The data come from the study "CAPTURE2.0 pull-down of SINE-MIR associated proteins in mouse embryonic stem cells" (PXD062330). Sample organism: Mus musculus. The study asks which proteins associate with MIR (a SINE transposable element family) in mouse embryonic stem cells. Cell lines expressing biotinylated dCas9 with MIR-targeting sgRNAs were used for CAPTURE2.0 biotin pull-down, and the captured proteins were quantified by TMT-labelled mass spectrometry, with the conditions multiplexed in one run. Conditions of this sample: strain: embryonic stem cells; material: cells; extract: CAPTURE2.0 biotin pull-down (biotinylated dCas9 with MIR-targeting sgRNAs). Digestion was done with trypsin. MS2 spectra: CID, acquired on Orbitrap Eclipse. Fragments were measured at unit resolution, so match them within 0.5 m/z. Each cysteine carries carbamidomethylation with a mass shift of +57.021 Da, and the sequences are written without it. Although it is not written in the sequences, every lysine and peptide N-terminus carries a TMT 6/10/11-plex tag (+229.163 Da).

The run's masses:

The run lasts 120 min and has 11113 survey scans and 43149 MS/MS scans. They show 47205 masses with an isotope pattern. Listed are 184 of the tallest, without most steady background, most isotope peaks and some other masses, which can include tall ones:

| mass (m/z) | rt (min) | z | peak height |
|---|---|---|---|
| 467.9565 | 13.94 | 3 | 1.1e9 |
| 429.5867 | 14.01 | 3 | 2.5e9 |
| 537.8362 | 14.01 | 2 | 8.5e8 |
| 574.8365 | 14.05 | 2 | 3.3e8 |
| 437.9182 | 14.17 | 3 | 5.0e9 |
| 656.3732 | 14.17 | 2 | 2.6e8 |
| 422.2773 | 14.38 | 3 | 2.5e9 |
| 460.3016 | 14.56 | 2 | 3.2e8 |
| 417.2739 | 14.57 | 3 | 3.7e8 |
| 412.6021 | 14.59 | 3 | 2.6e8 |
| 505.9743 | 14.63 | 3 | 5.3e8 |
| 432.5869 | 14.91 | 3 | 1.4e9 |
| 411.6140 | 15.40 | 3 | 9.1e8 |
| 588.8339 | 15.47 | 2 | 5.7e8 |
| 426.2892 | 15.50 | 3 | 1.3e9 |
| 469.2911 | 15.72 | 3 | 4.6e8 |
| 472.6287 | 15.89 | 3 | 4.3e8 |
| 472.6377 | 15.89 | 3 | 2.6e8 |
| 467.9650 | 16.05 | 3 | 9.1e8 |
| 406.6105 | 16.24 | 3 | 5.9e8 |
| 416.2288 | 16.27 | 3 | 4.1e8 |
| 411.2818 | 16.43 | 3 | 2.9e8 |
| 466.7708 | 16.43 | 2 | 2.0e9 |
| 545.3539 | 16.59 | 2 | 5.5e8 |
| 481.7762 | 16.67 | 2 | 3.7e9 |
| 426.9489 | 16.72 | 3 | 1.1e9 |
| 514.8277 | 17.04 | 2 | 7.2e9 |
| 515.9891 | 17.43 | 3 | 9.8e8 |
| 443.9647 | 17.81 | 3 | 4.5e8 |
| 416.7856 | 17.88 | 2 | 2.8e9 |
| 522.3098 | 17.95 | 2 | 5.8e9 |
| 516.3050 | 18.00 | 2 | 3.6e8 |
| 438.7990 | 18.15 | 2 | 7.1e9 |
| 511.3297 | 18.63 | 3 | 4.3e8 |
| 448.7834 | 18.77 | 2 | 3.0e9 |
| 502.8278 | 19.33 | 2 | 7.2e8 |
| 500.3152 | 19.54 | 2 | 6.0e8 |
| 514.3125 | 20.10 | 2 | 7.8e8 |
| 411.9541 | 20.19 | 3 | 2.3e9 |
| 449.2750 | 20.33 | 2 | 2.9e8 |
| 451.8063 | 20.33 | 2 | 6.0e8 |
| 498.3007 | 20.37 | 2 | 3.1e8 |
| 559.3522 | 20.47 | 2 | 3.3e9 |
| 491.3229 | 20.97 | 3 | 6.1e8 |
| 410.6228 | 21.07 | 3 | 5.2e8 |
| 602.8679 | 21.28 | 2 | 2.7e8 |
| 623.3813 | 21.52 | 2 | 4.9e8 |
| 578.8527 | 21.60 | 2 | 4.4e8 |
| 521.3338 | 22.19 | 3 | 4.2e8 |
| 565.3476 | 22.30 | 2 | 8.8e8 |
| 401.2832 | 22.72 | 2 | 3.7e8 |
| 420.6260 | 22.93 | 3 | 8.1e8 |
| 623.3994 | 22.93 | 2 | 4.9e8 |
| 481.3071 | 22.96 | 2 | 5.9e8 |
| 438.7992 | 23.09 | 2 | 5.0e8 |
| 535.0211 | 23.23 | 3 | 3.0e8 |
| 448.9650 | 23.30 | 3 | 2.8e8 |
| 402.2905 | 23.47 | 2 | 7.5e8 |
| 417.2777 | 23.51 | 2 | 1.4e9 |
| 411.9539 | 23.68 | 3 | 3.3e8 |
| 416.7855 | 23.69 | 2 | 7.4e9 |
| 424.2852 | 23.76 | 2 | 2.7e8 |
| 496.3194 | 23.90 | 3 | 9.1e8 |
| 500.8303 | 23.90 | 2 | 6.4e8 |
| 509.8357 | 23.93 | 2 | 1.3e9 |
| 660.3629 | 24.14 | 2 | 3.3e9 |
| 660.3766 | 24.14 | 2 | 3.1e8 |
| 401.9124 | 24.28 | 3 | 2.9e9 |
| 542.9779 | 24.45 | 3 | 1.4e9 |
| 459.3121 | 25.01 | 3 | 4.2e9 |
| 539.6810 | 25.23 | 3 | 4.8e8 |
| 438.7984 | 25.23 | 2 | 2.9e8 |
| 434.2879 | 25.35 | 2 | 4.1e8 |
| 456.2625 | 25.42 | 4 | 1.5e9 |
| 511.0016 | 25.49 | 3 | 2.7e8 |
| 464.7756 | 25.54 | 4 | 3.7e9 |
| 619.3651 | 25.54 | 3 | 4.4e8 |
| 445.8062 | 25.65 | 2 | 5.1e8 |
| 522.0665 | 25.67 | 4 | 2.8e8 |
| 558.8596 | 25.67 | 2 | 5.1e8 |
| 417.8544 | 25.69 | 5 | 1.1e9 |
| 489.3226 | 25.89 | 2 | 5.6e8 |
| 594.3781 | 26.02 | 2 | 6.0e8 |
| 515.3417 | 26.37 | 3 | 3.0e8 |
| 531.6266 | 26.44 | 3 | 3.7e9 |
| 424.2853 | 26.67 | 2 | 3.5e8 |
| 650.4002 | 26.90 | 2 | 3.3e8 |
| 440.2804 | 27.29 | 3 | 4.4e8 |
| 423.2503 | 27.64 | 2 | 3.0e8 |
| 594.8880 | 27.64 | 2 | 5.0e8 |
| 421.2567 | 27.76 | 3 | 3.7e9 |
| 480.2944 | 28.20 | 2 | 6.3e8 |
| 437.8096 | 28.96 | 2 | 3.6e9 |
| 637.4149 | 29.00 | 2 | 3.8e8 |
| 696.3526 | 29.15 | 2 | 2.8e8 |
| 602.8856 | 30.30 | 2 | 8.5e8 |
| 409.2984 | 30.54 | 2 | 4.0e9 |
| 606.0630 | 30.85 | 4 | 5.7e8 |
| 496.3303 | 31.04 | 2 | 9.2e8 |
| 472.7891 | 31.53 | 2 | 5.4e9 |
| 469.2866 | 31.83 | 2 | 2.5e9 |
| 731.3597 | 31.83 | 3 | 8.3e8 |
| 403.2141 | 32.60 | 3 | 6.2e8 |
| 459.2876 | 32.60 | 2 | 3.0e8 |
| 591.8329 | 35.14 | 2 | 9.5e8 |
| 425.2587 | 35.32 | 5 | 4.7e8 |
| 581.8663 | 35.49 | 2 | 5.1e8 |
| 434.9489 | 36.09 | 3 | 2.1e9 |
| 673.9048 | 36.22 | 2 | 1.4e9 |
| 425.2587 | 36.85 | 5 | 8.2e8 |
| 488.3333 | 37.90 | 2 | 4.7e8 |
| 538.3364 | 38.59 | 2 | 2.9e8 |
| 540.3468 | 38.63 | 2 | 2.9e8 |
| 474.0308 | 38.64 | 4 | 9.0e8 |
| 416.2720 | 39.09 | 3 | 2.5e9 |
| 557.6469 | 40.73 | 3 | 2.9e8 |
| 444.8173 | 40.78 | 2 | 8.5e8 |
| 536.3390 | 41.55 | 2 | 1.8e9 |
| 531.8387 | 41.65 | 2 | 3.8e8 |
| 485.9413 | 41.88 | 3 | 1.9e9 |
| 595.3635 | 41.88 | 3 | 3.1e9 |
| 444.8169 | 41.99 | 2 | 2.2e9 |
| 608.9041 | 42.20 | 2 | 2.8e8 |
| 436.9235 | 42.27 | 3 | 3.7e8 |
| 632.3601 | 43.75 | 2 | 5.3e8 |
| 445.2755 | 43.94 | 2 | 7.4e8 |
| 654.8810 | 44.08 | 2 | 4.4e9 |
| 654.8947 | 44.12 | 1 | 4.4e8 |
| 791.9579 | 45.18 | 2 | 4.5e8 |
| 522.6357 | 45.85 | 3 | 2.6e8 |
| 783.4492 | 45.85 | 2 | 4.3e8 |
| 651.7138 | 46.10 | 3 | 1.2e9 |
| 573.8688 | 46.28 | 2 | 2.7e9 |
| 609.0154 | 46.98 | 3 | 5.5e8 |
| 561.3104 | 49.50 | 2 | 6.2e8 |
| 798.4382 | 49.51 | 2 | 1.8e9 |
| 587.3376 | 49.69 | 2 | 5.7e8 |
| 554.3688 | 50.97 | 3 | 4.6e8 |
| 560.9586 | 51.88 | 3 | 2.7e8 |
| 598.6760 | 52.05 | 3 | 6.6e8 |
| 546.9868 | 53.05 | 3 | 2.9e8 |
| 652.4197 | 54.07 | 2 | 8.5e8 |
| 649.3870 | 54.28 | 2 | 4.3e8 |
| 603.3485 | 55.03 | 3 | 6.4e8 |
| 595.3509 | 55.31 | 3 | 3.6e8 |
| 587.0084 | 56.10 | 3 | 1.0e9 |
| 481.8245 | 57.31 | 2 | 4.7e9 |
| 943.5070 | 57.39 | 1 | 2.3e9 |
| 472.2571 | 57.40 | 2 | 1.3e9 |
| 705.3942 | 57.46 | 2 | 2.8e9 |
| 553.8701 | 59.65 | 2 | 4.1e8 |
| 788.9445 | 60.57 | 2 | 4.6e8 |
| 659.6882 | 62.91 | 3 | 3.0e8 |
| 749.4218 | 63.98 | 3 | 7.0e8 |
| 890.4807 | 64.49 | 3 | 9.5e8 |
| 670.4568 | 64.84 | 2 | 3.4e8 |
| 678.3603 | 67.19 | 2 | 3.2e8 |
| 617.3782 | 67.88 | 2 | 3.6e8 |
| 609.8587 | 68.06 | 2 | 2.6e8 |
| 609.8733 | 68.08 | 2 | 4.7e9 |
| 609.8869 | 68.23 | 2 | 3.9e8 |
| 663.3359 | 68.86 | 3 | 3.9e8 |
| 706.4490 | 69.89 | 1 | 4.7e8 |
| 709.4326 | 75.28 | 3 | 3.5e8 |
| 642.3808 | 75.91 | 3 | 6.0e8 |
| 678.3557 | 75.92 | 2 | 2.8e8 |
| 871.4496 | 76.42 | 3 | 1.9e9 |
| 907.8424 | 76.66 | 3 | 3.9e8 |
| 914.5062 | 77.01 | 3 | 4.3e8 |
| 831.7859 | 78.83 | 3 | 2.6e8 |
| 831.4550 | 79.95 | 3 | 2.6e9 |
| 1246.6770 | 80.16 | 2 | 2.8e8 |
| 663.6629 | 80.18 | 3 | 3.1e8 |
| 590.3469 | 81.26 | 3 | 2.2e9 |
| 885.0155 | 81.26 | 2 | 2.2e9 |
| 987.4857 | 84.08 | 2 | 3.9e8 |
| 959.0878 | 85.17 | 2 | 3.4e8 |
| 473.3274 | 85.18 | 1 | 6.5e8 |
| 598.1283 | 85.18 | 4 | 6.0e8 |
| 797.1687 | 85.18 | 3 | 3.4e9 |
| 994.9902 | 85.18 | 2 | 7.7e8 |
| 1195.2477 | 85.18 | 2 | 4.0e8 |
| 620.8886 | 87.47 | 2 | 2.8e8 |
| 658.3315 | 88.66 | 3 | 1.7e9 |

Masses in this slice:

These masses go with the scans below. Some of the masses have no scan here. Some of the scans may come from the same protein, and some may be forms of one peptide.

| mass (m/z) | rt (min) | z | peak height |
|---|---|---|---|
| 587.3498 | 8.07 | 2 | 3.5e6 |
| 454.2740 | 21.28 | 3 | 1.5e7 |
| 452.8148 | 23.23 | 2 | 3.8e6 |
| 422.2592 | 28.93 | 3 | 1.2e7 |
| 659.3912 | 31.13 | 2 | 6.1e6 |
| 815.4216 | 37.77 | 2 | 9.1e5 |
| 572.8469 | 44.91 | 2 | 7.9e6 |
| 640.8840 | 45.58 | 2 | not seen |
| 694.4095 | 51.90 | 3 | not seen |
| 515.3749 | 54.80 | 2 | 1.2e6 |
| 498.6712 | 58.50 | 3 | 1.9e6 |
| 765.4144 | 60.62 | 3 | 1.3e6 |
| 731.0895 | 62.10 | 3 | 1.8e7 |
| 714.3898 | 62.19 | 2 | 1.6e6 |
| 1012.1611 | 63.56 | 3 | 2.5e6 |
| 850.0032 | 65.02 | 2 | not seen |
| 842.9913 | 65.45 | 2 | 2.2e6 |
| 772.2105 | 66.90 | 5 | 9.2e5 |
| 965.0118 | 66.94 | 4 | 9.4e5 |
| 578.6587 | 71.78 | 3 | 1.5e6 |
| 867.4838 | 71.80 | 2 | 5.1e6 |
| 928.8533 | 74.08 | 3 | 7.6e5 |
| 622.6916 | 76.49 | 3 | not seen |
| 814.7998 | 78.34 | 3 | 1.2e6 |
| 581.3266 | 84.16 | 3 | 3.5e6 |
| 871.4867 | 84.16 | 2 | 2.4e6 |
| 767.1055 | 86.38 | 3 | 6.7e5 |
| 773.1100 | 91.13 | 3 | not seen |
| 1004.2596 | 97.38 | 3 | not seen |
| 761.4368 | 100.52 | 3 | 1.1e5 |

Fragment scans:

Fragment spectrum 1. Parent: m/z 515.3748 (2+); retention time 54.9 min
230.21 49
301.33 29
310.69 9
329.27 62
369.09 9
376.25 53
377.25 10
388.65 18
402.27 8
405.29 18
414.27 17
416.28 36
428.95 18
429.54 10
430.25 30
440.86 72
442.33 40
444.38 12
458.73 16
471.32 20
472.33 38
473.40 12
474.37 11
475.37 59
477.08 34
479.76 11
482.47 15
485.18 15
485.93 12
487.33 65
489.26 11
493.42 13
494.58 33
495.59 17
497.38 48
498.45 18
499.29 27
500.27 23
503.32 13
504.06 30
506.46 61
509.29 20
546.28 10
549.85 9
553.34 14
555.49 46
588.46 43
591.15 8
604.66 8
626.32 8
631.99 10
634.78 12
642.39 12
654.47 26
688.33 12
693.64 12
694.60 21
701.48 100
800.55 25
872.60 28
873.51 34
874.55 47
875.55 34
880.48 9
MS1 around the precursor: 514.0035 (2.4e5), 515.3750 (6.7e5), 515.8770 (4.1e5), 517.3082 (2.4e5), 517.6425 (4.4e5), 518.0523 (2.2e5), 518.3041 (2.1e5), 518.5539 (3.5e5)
Proposed peptide: no confident match

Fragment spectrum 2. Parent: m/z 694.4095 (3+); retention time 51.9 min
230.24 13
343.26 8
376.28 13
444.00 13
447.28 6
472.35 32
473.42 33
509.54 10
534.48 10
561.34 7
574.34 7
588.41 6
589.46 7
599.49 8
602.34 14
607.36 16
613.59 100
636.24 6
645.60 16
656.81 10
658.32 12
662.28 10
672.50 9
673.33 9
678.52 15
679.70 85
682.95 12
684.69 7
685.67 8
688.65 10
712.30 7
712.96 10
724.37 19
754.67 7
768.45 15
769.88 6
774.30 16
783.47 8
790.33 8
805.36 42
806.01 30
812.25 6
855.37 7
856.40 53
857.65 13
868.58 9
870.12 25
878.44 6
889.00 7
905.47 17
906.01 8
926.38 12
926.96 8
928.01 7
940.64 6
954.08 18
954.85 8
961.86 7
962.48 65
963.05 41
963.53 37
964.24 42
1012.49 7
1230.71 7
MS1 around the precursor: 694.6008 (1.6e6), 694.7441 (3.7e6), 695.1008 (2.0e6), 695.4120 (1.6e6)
Proposed peptide: LEPSLVKPTPGMTPR - 99%
Matched peaks:
b1 343.26
b2 472.35
y5 561.34
y9^2+ 607.36
b7^2+ 613.59
y10^2+ 656.81
y6 658.32
b8^2+ 662.28
precursor-H2O^3+ 688.65
b9^2+ 712.30
y13^2+ 805.36
y8 856.40
b6 868.58
y14^2+ 870.12
b13^2+ 905.47
b14^2+ 954.08

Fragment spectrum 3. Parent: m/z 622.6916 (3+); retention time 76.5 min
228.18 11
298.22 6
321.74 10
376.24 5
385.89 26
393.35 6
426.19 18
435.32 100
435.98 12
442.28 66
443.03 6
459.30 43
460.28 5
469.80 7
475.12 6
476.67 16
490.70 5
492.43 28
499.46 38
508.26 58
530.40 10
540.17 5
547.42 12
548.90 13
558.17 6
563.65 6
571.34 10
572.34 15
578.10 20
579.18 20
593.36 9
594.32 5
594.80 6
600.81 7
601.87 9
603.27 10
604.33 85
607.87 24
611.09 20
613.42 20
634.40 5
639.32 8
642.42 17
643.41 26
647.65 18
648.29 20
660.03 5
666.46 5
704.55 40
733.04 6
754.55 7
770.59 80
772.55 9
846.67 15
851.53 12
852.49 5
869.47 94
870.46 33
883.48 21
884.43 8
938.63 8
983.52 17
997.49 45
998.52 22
Proposed peptide: IDIAQLNPEALGNIR - 99%
Matched peaks:
b5^2+ 385.89
y8-H2O^2+ 426.19
y8^2+ 435.32
y4-NH3 or b6^2+ 442.28
y4 459.30
y4 isotope 460.28
y9^2+ 492.43
b7^2+ 499.46
y10^2+ 548.90
b3 571.34
y5 572.34
b4 642.42
y6 643.41
y12^2+ or b10^2+ 648.29
b11^2+ 704.55
b12^2+ 733.04
b5 770.59
y7 772.55
b14^2+ 846.67
y8 869.47
y8 isotope 870.46
b6 883.48
b6 isotope 884.43
y9 983.52
b7 997.49
b7 isotope 998.52

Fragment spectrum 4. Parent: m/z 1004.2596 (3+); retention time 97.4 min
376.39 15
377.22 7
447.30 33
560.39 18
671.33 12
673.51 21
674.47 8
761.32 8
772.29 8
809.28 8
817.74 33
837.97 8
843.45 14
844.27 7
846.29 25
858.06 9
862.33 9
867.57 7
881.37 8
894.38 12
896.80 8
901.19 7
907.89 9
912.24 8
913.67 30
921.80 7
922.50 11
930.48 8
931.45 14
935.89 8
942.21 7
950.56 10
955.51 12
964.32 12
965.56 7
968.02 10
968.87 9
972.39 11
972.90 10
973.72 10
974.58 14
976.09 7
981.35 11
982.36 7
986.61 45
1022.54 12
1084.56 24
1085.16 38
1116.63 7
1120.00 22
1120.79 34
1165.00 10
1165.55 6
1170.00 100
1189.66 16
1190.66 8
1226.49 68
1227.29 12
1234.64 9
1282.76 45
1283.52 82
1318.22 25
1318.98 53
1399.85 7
Proposed peptide: AGLITNFNEPINQIATQIAVLIAK - 90%
Matched peaks:
y1 376.39
y2 447.30
y3 560.39
y4 673.51
y4 isotope 674.47
y6 843.45
y6 isotope 844.27
b15^2+ 913.67
b16^2+ 964.32
y16^2+ 976.09
b18^2+ or y8 1084.56
b19^2+ 1120.00
b20^2+ 1170.00
b9 1189.66
b9 isotope 1190.66
b21^2+ 1226.49
b22^2+ 1282.76
b23^2+ or y22-H2O^2+ 1318.22
b11 1399.85

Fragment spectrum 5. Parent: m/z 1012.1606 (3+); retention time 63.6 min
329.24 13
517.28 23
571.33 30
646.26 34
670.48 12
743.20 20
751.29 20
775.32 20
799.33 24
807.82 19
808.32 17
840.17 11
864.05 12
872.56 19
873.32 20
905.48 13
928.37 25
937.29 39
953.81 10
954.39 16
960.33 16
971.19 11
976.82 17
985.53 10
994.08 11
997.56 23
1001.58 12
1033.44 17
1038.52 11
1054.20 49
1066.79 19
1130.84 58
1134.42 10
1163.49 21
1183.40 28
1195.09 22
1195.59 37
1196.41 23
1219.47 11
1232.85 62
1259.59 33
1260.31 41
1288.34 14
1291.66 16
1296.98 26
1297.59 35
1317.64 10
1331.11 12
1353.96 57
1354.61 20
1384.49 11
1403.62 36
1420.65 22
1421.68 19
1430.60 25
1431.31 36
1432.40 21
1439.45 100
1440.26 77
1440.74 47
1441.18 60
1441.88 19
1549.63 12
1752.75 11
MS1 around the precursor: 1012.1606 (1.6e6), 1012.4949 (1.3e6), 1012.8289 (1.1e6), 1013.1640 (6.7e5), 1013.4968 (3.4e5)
Proposed peptide: VIEVEESIKEEEEEEEEGGGGGGR - 99%
Matched peaks:
b1 329.24
y7 517.28
b3 571.33
y8 646.26
b4 670.48
y9 775.32
b5 799.33
b10^2+ 807.82
b11^2+ 872.56
b12^2+ 937.29
y16^2+ 954.39
b7-H2O 997.56
b13^2+ or y17-H2O^2+ 1001.58
y11 1033.44
y18^2+ 1054.20
b15^2+ 1130.84
y20^2+ 1183.40
b16^2+ 1195.59
y21^2+ 1232.85
b17^2+ 1259.59
b18^2+ or y22-H2O^2+ 1288.34
y13 1291.66
y22^2+ 1296.98
y23^2+ 1353.96
y14 1420.65
y14 isotope 1421.68
b23^2+ 1430.60
y15 1549.63

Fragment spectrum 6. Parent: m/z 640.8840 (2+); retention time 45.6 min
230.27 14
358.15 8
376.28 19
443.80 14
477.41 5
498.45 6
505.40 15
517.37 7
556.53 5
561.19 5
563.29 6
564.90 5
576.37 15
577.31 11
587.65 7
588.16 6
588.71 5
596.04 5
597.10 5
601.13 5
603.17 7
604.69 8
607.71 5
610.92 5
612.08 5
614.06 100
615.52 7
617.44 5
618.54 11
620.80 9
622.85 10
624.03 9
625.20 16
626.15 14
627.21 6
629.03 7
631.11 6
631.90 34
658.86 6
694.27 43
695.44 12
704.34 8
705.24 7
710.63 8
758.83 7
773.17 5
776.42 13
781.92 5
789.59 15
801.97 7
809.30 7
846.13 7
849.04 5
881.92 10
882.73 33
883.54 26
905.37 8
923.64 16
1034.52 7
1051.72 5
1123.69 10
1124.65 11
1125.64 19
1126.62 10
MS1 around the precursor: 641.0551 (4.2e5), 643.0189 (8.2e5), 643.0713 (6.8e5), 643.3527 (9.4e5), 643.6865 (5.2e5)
Proposed peptide: QFSALEK - 90%
Matched peaks:
y1 376.28
a2 477.41
y2 or b2 505.40
y3 618.54
precursor-H2O^2+ 631.90
y5 or b5 776.42
b6 905.37
y6 923.64

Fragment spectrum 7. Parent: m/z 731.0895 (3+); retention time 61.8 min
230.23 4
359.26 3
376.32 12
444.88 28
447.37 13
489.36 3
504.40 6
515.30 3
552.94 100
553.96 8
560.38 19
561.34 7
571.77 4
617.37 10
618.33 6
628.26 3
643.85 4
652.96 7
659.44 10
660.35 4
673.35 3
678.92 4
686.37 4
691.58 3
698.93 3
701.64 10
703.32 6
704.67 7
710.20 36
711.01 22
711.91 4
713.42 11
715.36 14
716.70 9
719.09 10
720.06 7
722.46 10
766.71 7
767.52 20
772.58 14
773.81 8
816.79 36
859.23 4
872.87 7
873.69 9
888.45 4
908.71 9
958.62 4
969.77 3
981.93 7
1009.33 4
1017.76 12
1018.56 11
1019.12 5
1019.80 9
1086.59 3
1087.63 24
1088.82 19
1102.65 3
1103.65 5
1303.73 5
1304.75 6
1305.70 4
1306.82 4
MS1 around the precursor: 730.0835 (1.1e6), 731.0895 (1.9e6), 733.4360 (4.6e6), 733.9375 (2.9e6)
Proposed peptide: WKDTDEADLVLAK - 99%
Matched peaks:
y1-NH3 359.26
y1 376.32
y2 447.37
b5^2+ 552.94
y3 560.38
y3 isotope 561.34
b6^2+ 617.37
y4 659.44
y4 isotope 660.35
y11^2+ or b8^2+ 710.20
y5 772.58
b10^2+ 816.79
b12^2+ 908.71
y7 958.62
b5-H2O 1086.59
y8 1087.63
y8 isotope 1088.82
y10 1303.73
b7 1304.75
b7 isotope 1305.70

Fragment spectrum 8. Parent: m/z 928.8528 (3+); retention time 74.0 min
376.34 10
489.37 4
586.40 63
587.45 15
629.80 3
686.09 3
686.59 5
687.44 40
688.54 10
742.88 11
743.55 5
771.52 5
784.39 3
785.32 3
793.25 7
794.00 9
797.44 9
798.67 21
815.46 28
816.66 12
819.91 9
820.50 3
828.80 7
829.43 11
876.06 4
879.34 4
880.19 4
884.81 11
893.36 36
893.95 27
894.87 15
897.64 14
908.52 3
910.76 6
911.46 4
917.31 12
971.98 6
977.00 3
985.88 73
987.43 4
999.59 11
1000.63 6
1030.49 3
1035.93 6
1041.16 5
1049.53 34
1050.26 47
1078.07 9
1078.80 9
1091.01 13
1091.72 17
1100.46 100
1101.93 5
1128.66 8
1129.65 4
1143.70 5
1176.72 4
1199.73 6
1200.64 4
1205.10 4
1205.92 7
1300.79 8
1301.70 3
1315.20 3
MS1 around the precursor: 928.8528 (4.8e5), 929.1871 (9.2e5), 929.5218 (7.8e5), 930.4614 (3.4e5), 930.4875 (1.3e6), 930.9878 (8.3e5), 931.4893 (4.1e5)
Proposed peptide: ADRDITEINNLTAEAIQTPLK - 99%
Matched peaks:
y1 376.34
y2 489.37
y3 586.40
y3 isotope 587.45
b10^2+ 686.59
y4 687.44
y4 isotope 688.54
b11^2+ 742.88
y5-H2O 797.44
y5 815.46
y5 isotope 816.66
b13-H2O^2+ 819.91
b14^2+ 893.36
b16^2+ 985.88
y7 999.59
y7 isotope 1000.63
b7 1030.49
b17^2+ or y17^2+ 1049.53
b18-H2O^2+ 1091.01
b18^2+ 1100.46
y8 1128.66
y8 isotope 1129.65
b8 1143.70
y9 1199.73
y9 isotope 1200.64
b20^2+ 1205.10
y10 1300.79
y10 isotope 1301.70

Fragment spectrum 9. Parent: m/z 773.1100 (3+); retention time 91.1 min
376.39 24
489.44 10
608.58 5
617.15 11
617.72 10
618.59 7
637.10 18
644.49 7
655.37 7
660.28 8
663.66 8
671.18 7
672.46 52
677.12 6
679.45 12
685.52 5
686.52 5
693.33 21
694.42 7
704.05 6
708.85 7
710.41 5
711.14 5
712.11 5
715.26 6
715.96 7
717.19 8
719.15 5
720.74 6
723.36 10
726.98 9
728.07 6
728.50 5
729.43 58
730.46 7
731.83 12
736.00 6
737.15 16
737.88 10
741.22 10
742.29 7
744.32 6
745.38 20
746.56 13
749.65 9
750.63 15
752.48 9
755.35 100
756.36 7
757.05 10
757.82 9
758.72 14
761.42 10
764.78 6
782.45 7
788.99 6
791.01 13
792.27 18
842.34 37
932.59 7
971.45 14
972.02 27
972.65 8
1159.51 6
Proposed peptide: DTMQNIVQILESVQLK - 90%
Matched peaks:
y1 376.39
y2 489.44
y3 617.72
b9^2+ 637.10
b10^2+ or y10^2+ 693.33
y11-H2O^2+ 741.22
b13-H2O^2+ 842.34
b15^2+ 972.02

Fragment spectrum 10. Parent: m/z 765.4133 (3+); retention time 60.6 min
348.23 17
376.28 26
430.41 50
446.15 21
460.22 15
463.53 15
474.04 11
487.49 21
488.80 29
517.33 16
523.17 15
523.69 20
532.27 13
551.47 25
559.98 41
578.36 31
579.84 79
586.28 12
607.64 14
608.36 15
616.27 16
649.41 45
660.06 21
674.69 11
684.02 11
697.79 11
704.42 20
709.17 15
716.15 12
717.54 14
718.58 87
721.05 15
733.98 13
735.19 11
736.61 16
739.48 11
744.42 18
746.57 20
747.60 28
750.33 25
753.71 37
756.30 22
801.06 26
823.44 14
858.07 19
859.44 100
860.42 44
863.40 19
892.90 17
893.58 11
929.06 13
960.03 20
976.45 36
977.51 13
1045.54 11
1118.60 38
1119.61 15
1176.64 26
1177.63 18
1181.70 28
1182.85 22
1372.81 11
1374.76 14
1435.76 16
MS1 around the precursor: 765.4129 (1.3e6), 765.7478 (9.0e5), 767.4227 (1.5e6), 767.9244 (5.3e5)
Proposed peptide: EQVYNISIN(deam)GSPLADSK - 95%
Matched peaks:
y1 376.28
y6^2+ 430.41
y9^2+ 559.98
y3 578.36
b8-H2O^2+ 579.84
b3 586.28
y10^2+ 616.27
y4 649.41
y11^2+ 660.06
b11^2+ 718.58
y5-H2O 744.42
b13^2+ 823.44
y6 859.44
y6 isotope 860.42
b5 863.40
b6 976.45
b6 isotope 977.51
b7-H2O 1045.54
y9 1118.60
y9 isotope 1119.61
b8 1176.64
b8 isotope 1177.63
b11 1435.76

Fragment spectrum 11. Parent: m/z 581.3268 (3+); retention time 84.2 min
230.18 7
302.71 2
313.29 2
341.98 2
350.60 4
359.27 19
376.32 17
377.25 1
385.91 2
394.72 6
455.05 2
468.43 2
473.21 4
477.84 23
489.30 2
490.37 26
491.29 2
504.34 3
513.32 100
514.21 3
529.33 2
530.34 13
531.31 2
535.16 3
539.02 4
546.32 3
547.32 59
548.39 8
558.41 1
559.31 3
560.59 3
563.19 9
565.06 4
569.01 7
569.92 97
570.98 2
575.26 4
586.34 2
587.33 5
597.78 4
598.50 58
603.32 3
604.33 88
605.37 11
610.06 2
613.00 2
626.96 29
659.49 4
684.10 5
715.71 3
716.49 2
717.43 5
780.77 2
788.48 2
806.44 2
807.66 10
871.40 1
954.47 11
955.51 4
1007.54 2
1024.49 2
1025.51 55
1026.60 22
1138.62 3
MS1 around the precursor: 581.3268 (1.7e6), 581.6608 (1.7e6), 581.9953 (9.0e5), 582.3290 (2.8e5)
Proposed peptide: WLDYFALGGNK - 99%
Matched peaks:
y4^2+ 302.71
y5^2+ or y1-NH3 359.27
y1 376.32
y1 isotope 377.25
y6^2+ 394.72
y7^2+ 468.43
b5^2+ 477.84
y2 490.37
y2 isotope 491.29
b6-H2O^2+ 504.34
b6^2+ 513.32
y3-NH3 530.34
y3-NH3 isotope 531.31
y3 547.32
y3 isotope 548.39
b7^2+ 569.92
y4-H2O 586.34
y4-NH3 587.33
b8^2+ 598.50
y4 604.33
y4 isotope 605.37
b9^2+ 626.96
y5 717.43
y6 788.48
b5 954.47
b5 isotope 955.51
b6-H2O 1007.54
b6 1025.51
b6 isotope 1026.60
b7 1138.62

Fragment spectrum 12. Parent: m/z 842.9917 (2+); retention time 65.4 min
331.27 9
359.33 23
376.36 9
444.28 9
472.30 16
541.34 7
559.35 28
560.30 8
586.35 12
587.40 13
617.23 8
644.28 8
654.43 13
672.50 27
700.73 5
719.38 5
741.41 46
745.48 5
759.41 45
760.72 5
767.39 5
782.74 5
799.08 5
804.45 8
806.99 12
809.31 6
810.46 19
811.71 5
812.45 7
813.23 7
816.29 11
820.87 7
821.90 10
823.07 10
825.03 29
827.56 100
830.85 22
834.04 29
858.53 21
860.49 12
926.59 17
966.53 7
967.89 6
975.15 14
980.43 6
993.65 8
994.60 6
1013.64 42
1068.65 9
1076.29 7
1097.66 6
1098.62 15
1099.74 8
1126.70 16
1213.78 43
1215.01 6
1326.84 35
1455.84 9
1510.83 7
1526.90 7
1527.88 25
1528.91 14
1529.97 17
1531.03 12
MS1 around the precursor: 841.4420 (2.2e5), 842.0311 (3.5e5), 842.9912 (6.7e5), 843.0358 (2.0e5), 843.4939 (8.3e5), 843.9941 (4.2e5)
Proposed peptide: EISLSVPIGGGASLR - 99%
Matched peaks:
a1 331.27
b1 359.33
a2 444.28
b2 472.30
b3-H2O 541.34
b3 559.35
b4-H2O 654.43
b4 672.50
b5-H2O 741.41
b5 759.41
y9-NH3 810.46
y9 827.56
precursor-H2O^2+ 834.04
b6 858.53
y10 926.59
y11 1013.64
b8 1068.65
a9 1097.66
y12 1126.70
y13 1213.78
y14 1326.84
b14 1510.83

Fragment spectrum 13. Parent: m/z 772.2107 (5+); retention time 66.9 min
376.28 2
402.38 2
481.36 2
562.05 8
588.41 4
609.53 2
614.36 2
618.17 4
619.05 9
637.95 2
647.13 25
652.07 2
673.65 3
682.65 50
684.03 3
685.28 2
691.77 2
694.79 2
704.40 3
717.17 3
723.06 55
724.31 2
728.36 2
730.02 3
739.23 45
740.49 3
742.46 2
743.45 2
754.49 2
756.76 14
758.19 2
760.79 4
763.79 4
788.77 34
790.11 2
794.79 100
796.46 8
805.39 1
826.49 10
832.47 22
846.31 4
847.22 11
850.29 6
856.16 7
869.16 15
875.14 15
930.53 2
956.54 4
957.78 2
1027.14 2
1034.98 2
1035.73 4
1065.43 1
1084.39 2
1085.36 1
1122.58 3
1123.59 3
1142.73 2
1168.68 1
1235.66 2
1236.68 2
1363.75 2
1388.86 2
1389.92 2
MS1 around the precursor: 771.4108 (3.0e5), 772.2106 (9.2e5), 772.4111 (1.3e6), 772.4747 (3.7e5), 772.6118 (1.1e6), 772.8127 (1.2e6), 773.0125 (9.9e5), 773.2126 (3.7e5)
Proposed peptide: FGQAATMEGIGAIGGTPPAFNRPAPGAEFAPNKR - 90%
Matched peaks:
b9^2+ or b3 562.05
b11^2+ 647.13
b12^2+ 682.65
b5 704.40
y18^3+ 723.06
b13^2+ 739.23
y12^2+ 742.46
y19^3+ 756.76
y21^3+ 794.79
y5-H2O 796.46
y22-H2O^3+ or y22-NH3^3+ 826.49
y22^3+ 832.47
y24^3+ 875.14
b9 1122.58
b10 1235.66
b10 isotope 1236.68

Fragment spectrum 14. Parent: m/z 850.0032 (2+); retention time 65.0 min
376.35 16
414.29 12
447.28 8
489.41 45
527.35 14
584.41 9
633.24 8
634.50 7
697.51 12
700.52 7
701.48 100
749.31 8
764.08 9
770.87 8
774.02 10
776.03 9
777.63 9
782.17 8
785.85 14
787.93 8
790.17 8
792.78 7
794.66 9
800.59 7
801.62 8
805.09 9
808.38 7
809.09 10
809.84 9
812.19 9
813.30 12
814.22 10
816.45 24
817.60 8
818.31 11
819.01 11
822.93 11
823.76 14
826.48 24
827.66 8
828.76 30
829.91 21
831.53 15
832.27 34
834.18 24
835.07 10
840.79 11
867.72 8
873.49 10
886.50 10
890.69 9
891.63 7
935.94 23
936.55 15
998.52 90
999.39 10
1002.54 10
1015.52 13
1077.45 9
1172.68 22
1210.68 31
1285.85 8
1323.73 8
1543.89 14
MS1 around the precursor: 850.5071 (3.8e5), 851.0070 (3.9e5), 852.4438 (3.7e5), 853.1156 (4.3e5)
Proposed peptide: ALIGLEGDPDLK - 99%
Matched peaks:
y1 376.35
b2 414.29
y2 489.41
b3 527.35
b4 584.41
y10-H2O^2+ 634.50
b5 697.51
y4 701.48
y5 816.45
y5 isotope 817.60
b6 826.48
b6 isotope 827.66
y6 873.49
b8 998.52
b8 isotope 999.39
y7 1002.54
y9 1172.68
b10 1210.68
y10 1285.85
b11 1323.73

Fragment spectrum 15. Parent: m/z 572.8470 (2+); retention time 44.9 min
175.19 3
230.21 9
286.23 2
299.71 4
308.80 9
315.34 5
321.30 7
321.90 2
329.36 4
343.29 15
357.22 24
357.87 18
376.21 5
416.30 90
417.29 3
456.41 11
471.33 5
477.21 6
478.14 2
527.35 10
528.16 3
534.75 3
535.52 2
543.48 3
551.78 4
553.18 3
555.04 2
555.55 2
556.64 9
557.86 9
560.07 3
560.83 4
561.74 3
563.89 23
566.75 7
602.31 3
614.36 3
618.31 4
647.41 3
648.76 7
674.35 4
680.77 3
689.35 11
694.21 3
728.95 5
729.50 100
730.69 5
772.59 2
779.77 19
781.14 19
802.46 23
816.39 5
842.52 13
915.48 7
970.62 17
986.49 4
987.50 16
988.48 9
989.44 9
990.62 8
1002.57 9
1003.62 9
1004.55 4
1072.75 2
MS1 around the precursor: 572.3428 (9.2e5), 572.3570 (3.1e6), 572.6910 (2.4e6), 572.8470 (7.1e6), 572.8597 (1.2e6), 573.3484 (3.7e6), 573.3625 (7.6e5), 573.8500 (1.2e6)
Proposed peptide: LLASDLQR - 75%; ILASDLQR - 25%
Mass alone cannot separate the I and L versions.
Matched peaks under the best match:
y1 175.19
y2-NH3 286.23
a1 315.34
b1 343.29
y3 416.30
y3 isotope 417.29
b2 456.41
b3 527.35
b3 isotope 528.16
precursor-H2O^2+ 563.89
b4 614.36
y5 618.31
y6 689.35
b5 729.50
b5 isotope 730.69
y7 802.46
b6 842.52
b7 970.62

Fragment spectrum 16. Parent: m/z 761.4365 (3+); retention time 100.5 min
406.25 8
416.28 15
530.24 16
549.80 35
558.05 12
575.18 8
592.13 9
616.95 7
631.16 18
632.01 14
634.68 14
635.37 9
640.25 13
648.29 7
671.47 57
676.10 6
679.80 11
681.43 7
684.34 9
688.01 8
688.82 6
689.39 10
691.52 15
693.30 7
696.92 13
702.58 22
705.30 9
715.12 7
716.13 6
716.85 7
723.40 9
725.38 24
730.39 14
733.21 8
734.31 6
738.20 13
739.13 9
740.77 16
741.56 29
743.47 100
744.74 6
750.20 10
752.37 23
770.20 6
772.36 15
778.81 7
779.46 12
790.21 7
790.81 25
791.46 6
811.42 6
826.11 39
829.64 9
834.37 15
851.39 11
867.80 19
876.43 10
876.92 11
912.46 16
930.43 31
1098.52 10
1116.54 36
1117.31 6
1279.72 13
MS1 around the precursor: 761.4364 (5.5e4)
Proposed peptide: EILEQLLEAIVVATNPSGR isolated at M+1 - 60%
Matched peaks:
y4 416.28
y5 530.24
y6 631.16
y7-H2O 684.34
b10^2+ 691.52
y7 702.58
b12^2+ 790.81
b13^2+ 826.11
b14-H2O^2+ 867.80
b14^2+ 876.92

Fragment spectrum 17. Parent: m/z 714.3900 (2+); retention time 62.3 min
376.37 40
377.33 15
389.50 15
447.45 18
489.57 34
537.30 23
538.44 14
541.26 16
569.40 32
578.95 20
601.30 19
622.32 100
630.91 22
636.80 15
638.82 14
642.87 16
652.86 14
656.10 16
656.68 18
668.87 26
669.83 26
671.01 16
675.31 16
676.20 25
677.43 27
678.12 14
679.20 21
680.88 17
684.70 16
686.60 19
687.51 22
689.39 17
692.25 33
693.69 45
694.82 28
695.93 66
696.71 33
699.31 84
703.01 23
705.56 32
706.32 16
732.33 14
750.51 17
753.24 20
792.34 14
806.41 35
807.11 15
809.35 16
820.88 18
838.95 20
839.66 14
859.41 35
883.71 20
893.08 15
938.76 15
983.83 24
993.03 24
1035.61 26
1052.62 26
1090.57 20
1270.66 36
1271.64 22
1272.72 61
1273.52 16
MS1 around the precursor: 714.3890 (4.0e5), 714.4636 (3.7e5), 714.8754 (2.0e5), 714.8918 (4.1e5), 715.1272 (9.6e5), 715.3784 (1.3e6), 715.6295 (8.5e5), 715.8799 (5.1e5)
Proposed peptide: YNDMWLK - 95%
Matched peaks:
y1 376.37
y1 isotope 377.33
y2 489.57
b3 622.32
y3 675.31
precursor-H2O^2+ 705.56
b4 753.24
y4 806.41
y6 1035.61
b6 1052.62

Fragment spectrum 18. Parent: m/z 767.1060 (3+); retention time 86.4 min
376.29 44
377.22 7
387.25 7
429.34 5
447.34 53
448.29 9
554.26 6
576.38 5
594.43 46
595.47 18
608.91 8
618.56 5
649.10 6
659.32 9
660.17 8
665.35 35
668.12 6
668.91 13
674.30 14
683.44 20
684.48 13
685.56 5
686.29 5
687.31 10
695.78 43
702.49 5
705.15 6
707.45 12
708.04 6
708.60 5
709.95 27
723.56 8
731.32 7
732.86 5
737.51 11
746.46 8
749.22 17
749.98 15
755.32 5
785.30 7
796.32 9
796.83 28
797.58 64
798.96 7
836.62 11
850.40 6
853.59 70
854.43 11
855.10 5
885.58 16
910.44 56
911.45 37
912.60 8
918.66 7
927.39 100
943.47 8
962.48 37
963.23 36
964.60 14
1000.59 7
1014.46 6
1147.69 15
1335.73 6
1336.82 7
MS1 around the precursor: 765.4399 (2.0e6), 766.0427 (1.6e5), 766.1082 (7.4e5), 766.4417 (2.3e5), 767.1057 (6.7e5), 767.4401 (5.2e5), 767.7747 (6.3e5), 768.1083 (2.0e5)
Proposed peptide: NPNLEIPNTLQELFAK - 99%
Matched peaks:
y1 376.29
y1 isotope 377.22
y2-H2O 429.34
y2 447.34
y2 isotope 448.29
y3-H2O 576.38
y3 594.43
y3 isotope 595.47
b10-H2O^2+ 659.32
y10^2+ 695.78
y4 707.45
b11-H2O^2+ 723.56
b12^2+ 796.83
y5 836.62
b13^2+ 853.59
b6 910.44
b6 isotope 911.45
b14^2+ 927.39
b15^2+ 962.48
y6 964.60
b10 1335.73

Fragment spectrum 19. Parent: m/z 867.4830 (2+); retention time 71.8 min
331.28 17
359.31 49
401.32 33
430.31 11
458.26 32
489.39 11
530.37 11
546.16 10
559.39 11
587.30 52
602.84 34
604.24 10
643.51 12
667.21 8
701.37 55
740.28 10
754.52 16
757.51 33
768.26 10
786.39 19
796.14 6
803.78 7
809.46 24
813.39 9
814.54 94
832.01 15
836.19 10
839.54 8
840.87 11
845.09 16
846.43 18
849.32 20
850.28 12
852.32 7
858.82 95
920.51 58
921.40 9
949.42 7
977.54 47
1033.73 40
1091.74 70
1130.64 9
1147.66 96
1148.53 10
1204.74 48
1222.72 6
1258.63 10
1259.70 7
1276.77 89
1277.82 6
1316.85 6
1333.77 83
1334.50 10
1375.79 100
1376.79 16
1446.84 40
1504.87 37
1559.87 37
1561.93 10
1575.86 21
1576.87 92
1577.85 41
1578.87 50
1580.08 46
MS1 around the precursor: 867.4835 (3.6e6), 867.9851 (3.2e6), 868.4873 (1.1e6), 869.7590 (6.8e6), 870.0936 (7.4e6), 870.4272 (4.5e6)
Proposed peptide: EVENLYNIEILR - 99%
Matched peaks:
a1 331.28
b1 359.31
y3 401.32
a2 430.31
b2 458.26
y4 530.37
a3 559.39
b3 587.30
y5 643.51
b4 701.37
y6 757.51
b5 814.54
precursor-H2O^2+ 858.82
y7 920.51
y7 isotope 921.40
a6 949.42
b6 977.54
y8 1033.73
b7 1091.74
y9-NH3 1130.64
y9 1147.66
y9 isotope 1148.53
b8 1204.74
y10-H2O 1258.63
y10 1276.77
y10 isotope 1277.82
b9-NH3 1316.85
b9 1333.77
y11 1375.79
y11 isotope 1376.79
b10 1446.84
b11 1559.87

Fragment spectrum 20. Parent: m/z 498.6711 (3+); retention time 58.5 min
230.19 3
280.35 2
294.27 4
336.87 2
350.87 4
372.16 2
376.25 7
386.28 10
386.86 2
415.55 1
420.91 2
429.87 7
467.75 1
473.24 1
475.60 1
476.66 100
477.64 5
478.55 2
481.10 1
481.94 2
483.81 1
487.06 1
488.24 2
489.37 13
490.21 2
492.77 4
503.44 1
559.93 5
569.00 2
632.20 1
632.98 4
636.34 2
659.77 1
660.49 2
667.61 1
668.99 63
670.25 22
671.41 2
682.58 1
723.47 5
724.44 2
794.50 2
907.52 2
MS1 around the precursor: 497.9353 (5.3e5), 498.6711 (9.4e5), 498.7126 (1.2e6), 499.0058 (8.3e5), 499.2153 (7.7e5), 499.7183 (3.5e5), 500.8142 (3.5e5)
Proposed peptide: KLASFLK - 99%
Matched peaks:
b1^2+ 294.27
b2^2+ 350.87
y1 376.25
b3^2+ 386.28
b4-H2O^2+ 420.91
b4^2+ 429.87
y2 489.37
y2 isotope 490.21
precursor-H2O^3+ 492.77
b6^2+ 559.93
y3 636.34
y4 723.47
y4 isotope 724.44
y5 794.50
y6 907.52

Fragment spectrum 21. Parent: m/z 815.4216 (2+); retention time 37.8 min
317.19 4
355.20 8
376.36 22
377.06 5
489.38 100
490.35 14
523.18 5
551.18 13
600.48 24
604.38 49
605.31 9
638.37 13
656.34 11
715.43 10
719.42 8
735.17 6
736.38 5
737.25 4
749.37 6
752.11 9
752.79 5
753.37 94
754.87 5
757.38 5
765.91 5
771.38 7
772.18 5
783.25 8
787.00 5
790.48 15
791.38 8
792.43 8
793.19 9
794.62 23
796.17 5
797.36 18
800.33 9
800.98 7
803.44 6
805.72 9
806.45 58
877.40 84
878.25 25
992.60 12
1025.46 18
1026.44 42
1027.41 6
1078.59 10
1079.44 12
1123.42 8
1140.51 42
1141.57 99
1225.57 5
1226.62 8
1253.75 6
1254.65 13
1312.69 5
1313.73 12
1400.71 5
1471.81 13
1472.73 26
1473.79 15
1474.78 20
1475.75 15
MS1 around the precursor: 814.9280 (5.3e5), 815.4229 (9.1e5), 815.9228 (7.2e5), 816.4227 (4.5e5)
Proposed peptide: SSFSN(deam)SADDIK - 99%
Matched peaks:
b1 317.19
y1 376.36
y2 489.38
y2 isotope 490.35
a3 523.18
b3 551.18
y3 604.38
y3 isotope 605.31
b4 638.37
y4 719.42
b5 753.37
y5 790.48
y5 isotope 791.38
precursor-H2O^2+ 806.45
y6 877.40
y6 isotope 878.25
y7 992.60
b8 1026.44
b8 isotope 1027.41
y8 1079.44
b9-H2O 1123.42
b9 1141.57
y9 1226.62
b10 1254.65
y10 1313.73

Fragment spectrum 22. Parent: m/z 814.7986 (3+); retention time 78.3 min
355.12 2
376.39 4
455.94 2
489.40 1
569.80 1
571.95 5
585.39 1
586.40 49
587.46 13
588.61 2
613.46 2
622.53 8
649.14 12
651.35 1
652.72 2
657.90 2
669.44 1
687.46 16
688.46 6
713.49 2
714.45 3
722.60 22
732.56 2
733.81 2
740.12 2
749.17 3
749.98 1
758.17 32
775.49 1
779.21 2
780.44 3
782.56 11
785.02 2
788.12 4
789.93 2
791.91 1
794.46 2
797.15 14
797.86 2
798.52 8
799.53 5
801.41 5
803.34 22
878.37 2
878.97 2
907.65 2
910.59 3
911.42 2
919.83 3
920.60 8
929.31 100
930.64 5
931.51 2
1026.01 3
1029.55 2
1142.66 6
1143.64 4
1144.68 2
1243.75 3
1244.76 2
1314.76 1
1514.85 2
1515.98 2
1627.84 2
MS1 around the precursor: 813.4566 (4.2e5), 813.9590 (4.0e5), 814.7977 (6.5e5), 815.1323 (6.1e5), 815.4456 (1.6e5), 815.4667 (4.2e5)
Relative to scan 8, this peptide measures about 342.16 Da lighter. Recurring here: scan 8's y1, y3 and y4. Moved by the same mass, divided by the ion's charge: that scan's b8 to 801.41 (b5 here), b14^2+ to 722.60 (b11^2+ here), b18^2+ to 929.31 (b15^2+ here).
Proposed peptide: DITEINNLTAEAIQTPLK - 99%
Matched peaks:
y1 376.39
y3 586.40
y3 isotope 587.46
b9^2+ 622.53
b10-H2O^2+ 649.14
b10^2+ 657.90
y4 687.46
b11-H2O^2+ 713.49
b11^2+ 722.60
b12^2+ 758.17
y5-NH3 798.52
y5-NH3 isotope 799.53
b5 801.41
y6-H2O 910.59
y6-H2O isotope 911.42
b15^2+ 929.31
b7 1029.55
b8 1142.66
b8 isotope 1143.64
b9 1243.75
b9 isotope 1244.76
b10 1314.76
b12 1514.85
b12 isotope 1515.98

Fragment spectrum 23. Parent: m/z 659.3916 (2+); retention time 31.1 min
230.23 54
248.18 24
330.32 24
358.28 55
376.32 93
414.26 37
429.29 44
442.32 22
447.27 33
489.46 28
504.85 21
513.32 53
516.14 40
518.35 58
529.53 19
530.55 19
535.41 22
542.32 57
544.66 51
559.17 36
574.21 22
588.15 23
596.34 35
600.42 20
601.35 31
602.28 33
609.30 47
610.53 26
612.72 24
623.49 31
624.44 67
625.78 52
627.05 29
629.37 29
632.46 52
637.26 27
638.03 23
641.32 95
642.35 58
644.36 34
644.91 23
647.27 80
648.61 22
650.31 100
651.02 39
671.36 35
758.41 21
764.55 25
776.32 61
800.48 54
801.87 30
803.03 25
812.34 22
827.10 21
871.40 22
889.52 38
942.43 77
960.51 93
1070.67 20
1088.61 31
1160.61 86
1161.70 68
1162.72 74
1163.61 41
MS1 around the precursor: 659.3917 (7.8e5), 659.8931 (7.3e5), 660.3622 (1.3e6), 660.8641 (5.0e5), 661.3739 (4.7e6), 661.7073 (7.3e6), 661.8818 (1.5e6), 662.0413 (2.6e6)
Proposed peptide: QALEEAAK - 99%
Matched peaks:
a1 330.32
b1 358.28
y1 376.32
b2 429.29
y2 447.27
y3 518.35
b3 542.32
y4-H2O 629.37
y4 647.27
precursor-H2O^2+ 650.31
b4 671.36
y5-H2O 758.41
y5 776.32
b5 800.48
b6 871.40
y6 889.52
b7 942.43
y7 960.51

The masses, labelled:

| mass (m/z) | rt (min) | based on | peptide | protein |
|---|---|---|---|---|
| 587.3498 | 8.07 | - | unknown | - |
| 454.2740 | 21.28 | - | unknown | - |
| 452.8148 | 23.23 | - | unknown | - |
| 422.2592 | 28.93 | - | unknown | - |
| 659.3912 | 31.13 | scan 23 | QALEEAAK | Cdca8 |
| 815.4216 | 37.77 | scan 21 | SSFSN(deam)SADDIK | Cbx5 |
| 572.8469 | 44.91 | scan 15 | LLASDLQR (I or L uncertain) | Cdca8 (or a close relative) |
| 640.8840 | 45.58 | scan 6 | QFSALEK | Gtf3c1 |
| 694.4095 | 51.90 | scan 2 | LEPSLVKPTPGMTPR | Cdca8 |
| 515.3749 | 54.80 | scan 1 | unknown | - |
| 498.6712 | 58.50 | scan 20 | KLASFLK | Cdca8 |
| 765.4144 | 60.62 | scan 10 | EQVYNISIN(deam)GSPLADSK | Cdca8 |
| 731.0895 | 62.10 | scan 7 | WKDTDEADLVLAK | Cbx5 |
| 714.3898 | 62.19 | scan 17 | YNDMWLK | Pbrm1 |
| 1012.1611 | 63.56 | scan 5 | VIEVEESIKEEEEEEEEGGGGGGR | Cdca8 |
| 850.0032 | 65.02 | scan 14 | ALIGLEGDPDLK | Gtf3c1 |
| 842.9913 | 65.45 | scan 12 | EISLSVPIGGGASLR | Cdca8 |
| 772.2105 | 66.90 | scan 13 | FGQAATMEGIGAIGGTPPAFNRPAPGAEFAPNKR | Nono |
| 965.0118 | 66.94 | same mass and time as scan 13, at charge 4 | FGQAATMEGIGAIGGTPPAFNRPAPGAEFAPNKR | Nono |
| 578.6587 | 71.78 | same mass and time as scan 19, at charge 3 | EVENLYNIEILR | Cdca8 |
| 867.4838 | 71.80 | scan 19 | EVENLYNIEILR | Cdca8 |
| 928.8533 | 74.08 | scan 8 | ADRDITEINNLTAEAIQTPLK | Cdca8 |
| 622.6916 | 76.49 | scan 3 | IDIAQLNPEALGNIR | Cdca8 |
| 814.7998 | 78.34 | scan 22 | DITEINNLTAEAIQTPLK | Cdca8 |
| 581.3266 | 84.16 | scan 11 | WLDYFALGGNK | Cdca8 |
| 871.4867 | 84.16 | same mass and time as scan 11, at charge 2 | WLDYFALGGNK | Cdca8 |
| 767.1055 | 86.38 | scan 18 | NPNLEIPNTLQELFAK | Gtf3c1 |
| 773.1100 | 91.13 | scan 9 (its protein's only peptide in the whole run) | DTMQNIVQILESVQLK | Msantd2 (rests on one peptide) |
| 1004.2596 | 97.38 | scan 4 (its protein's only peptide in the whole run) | AGLITNFNEPINQIATQIAVLIAK | Ipo11 (rests on one peptide) |
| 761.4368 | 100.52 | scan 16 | EILEQLLEAIVVATNPSGR isolated at M+1 (uncertain) | Pbrm1, if the peptide is right |

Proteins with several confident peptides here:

- Scans 2, 3, 5, 8, 10, 11, 12, 15, 19, 20, 22 and 23: 12 peptides of Borealin (Cdca8, Q8BHX3). These scans cover residues 20-26, 49-60, 70-109, 116-139, 186-200 and 218-272 of its 289 residues. 1 of the peptides could also come from a close relative.
- Scans 6, 14 and 18: 3 peptides of General transcription factor 3C polypeptide 1 (Gtf3c1, Q8K284). These scans cover residues 161-172, 1378-1393 and 1762-1768 of its 2101 residues.
- Scans 7 and 21: 2 peptides of Chromobox protein homolog 5 (Cbx5, Q61686). These scans cover residues 92-102 and 142-154 of its 191 residues.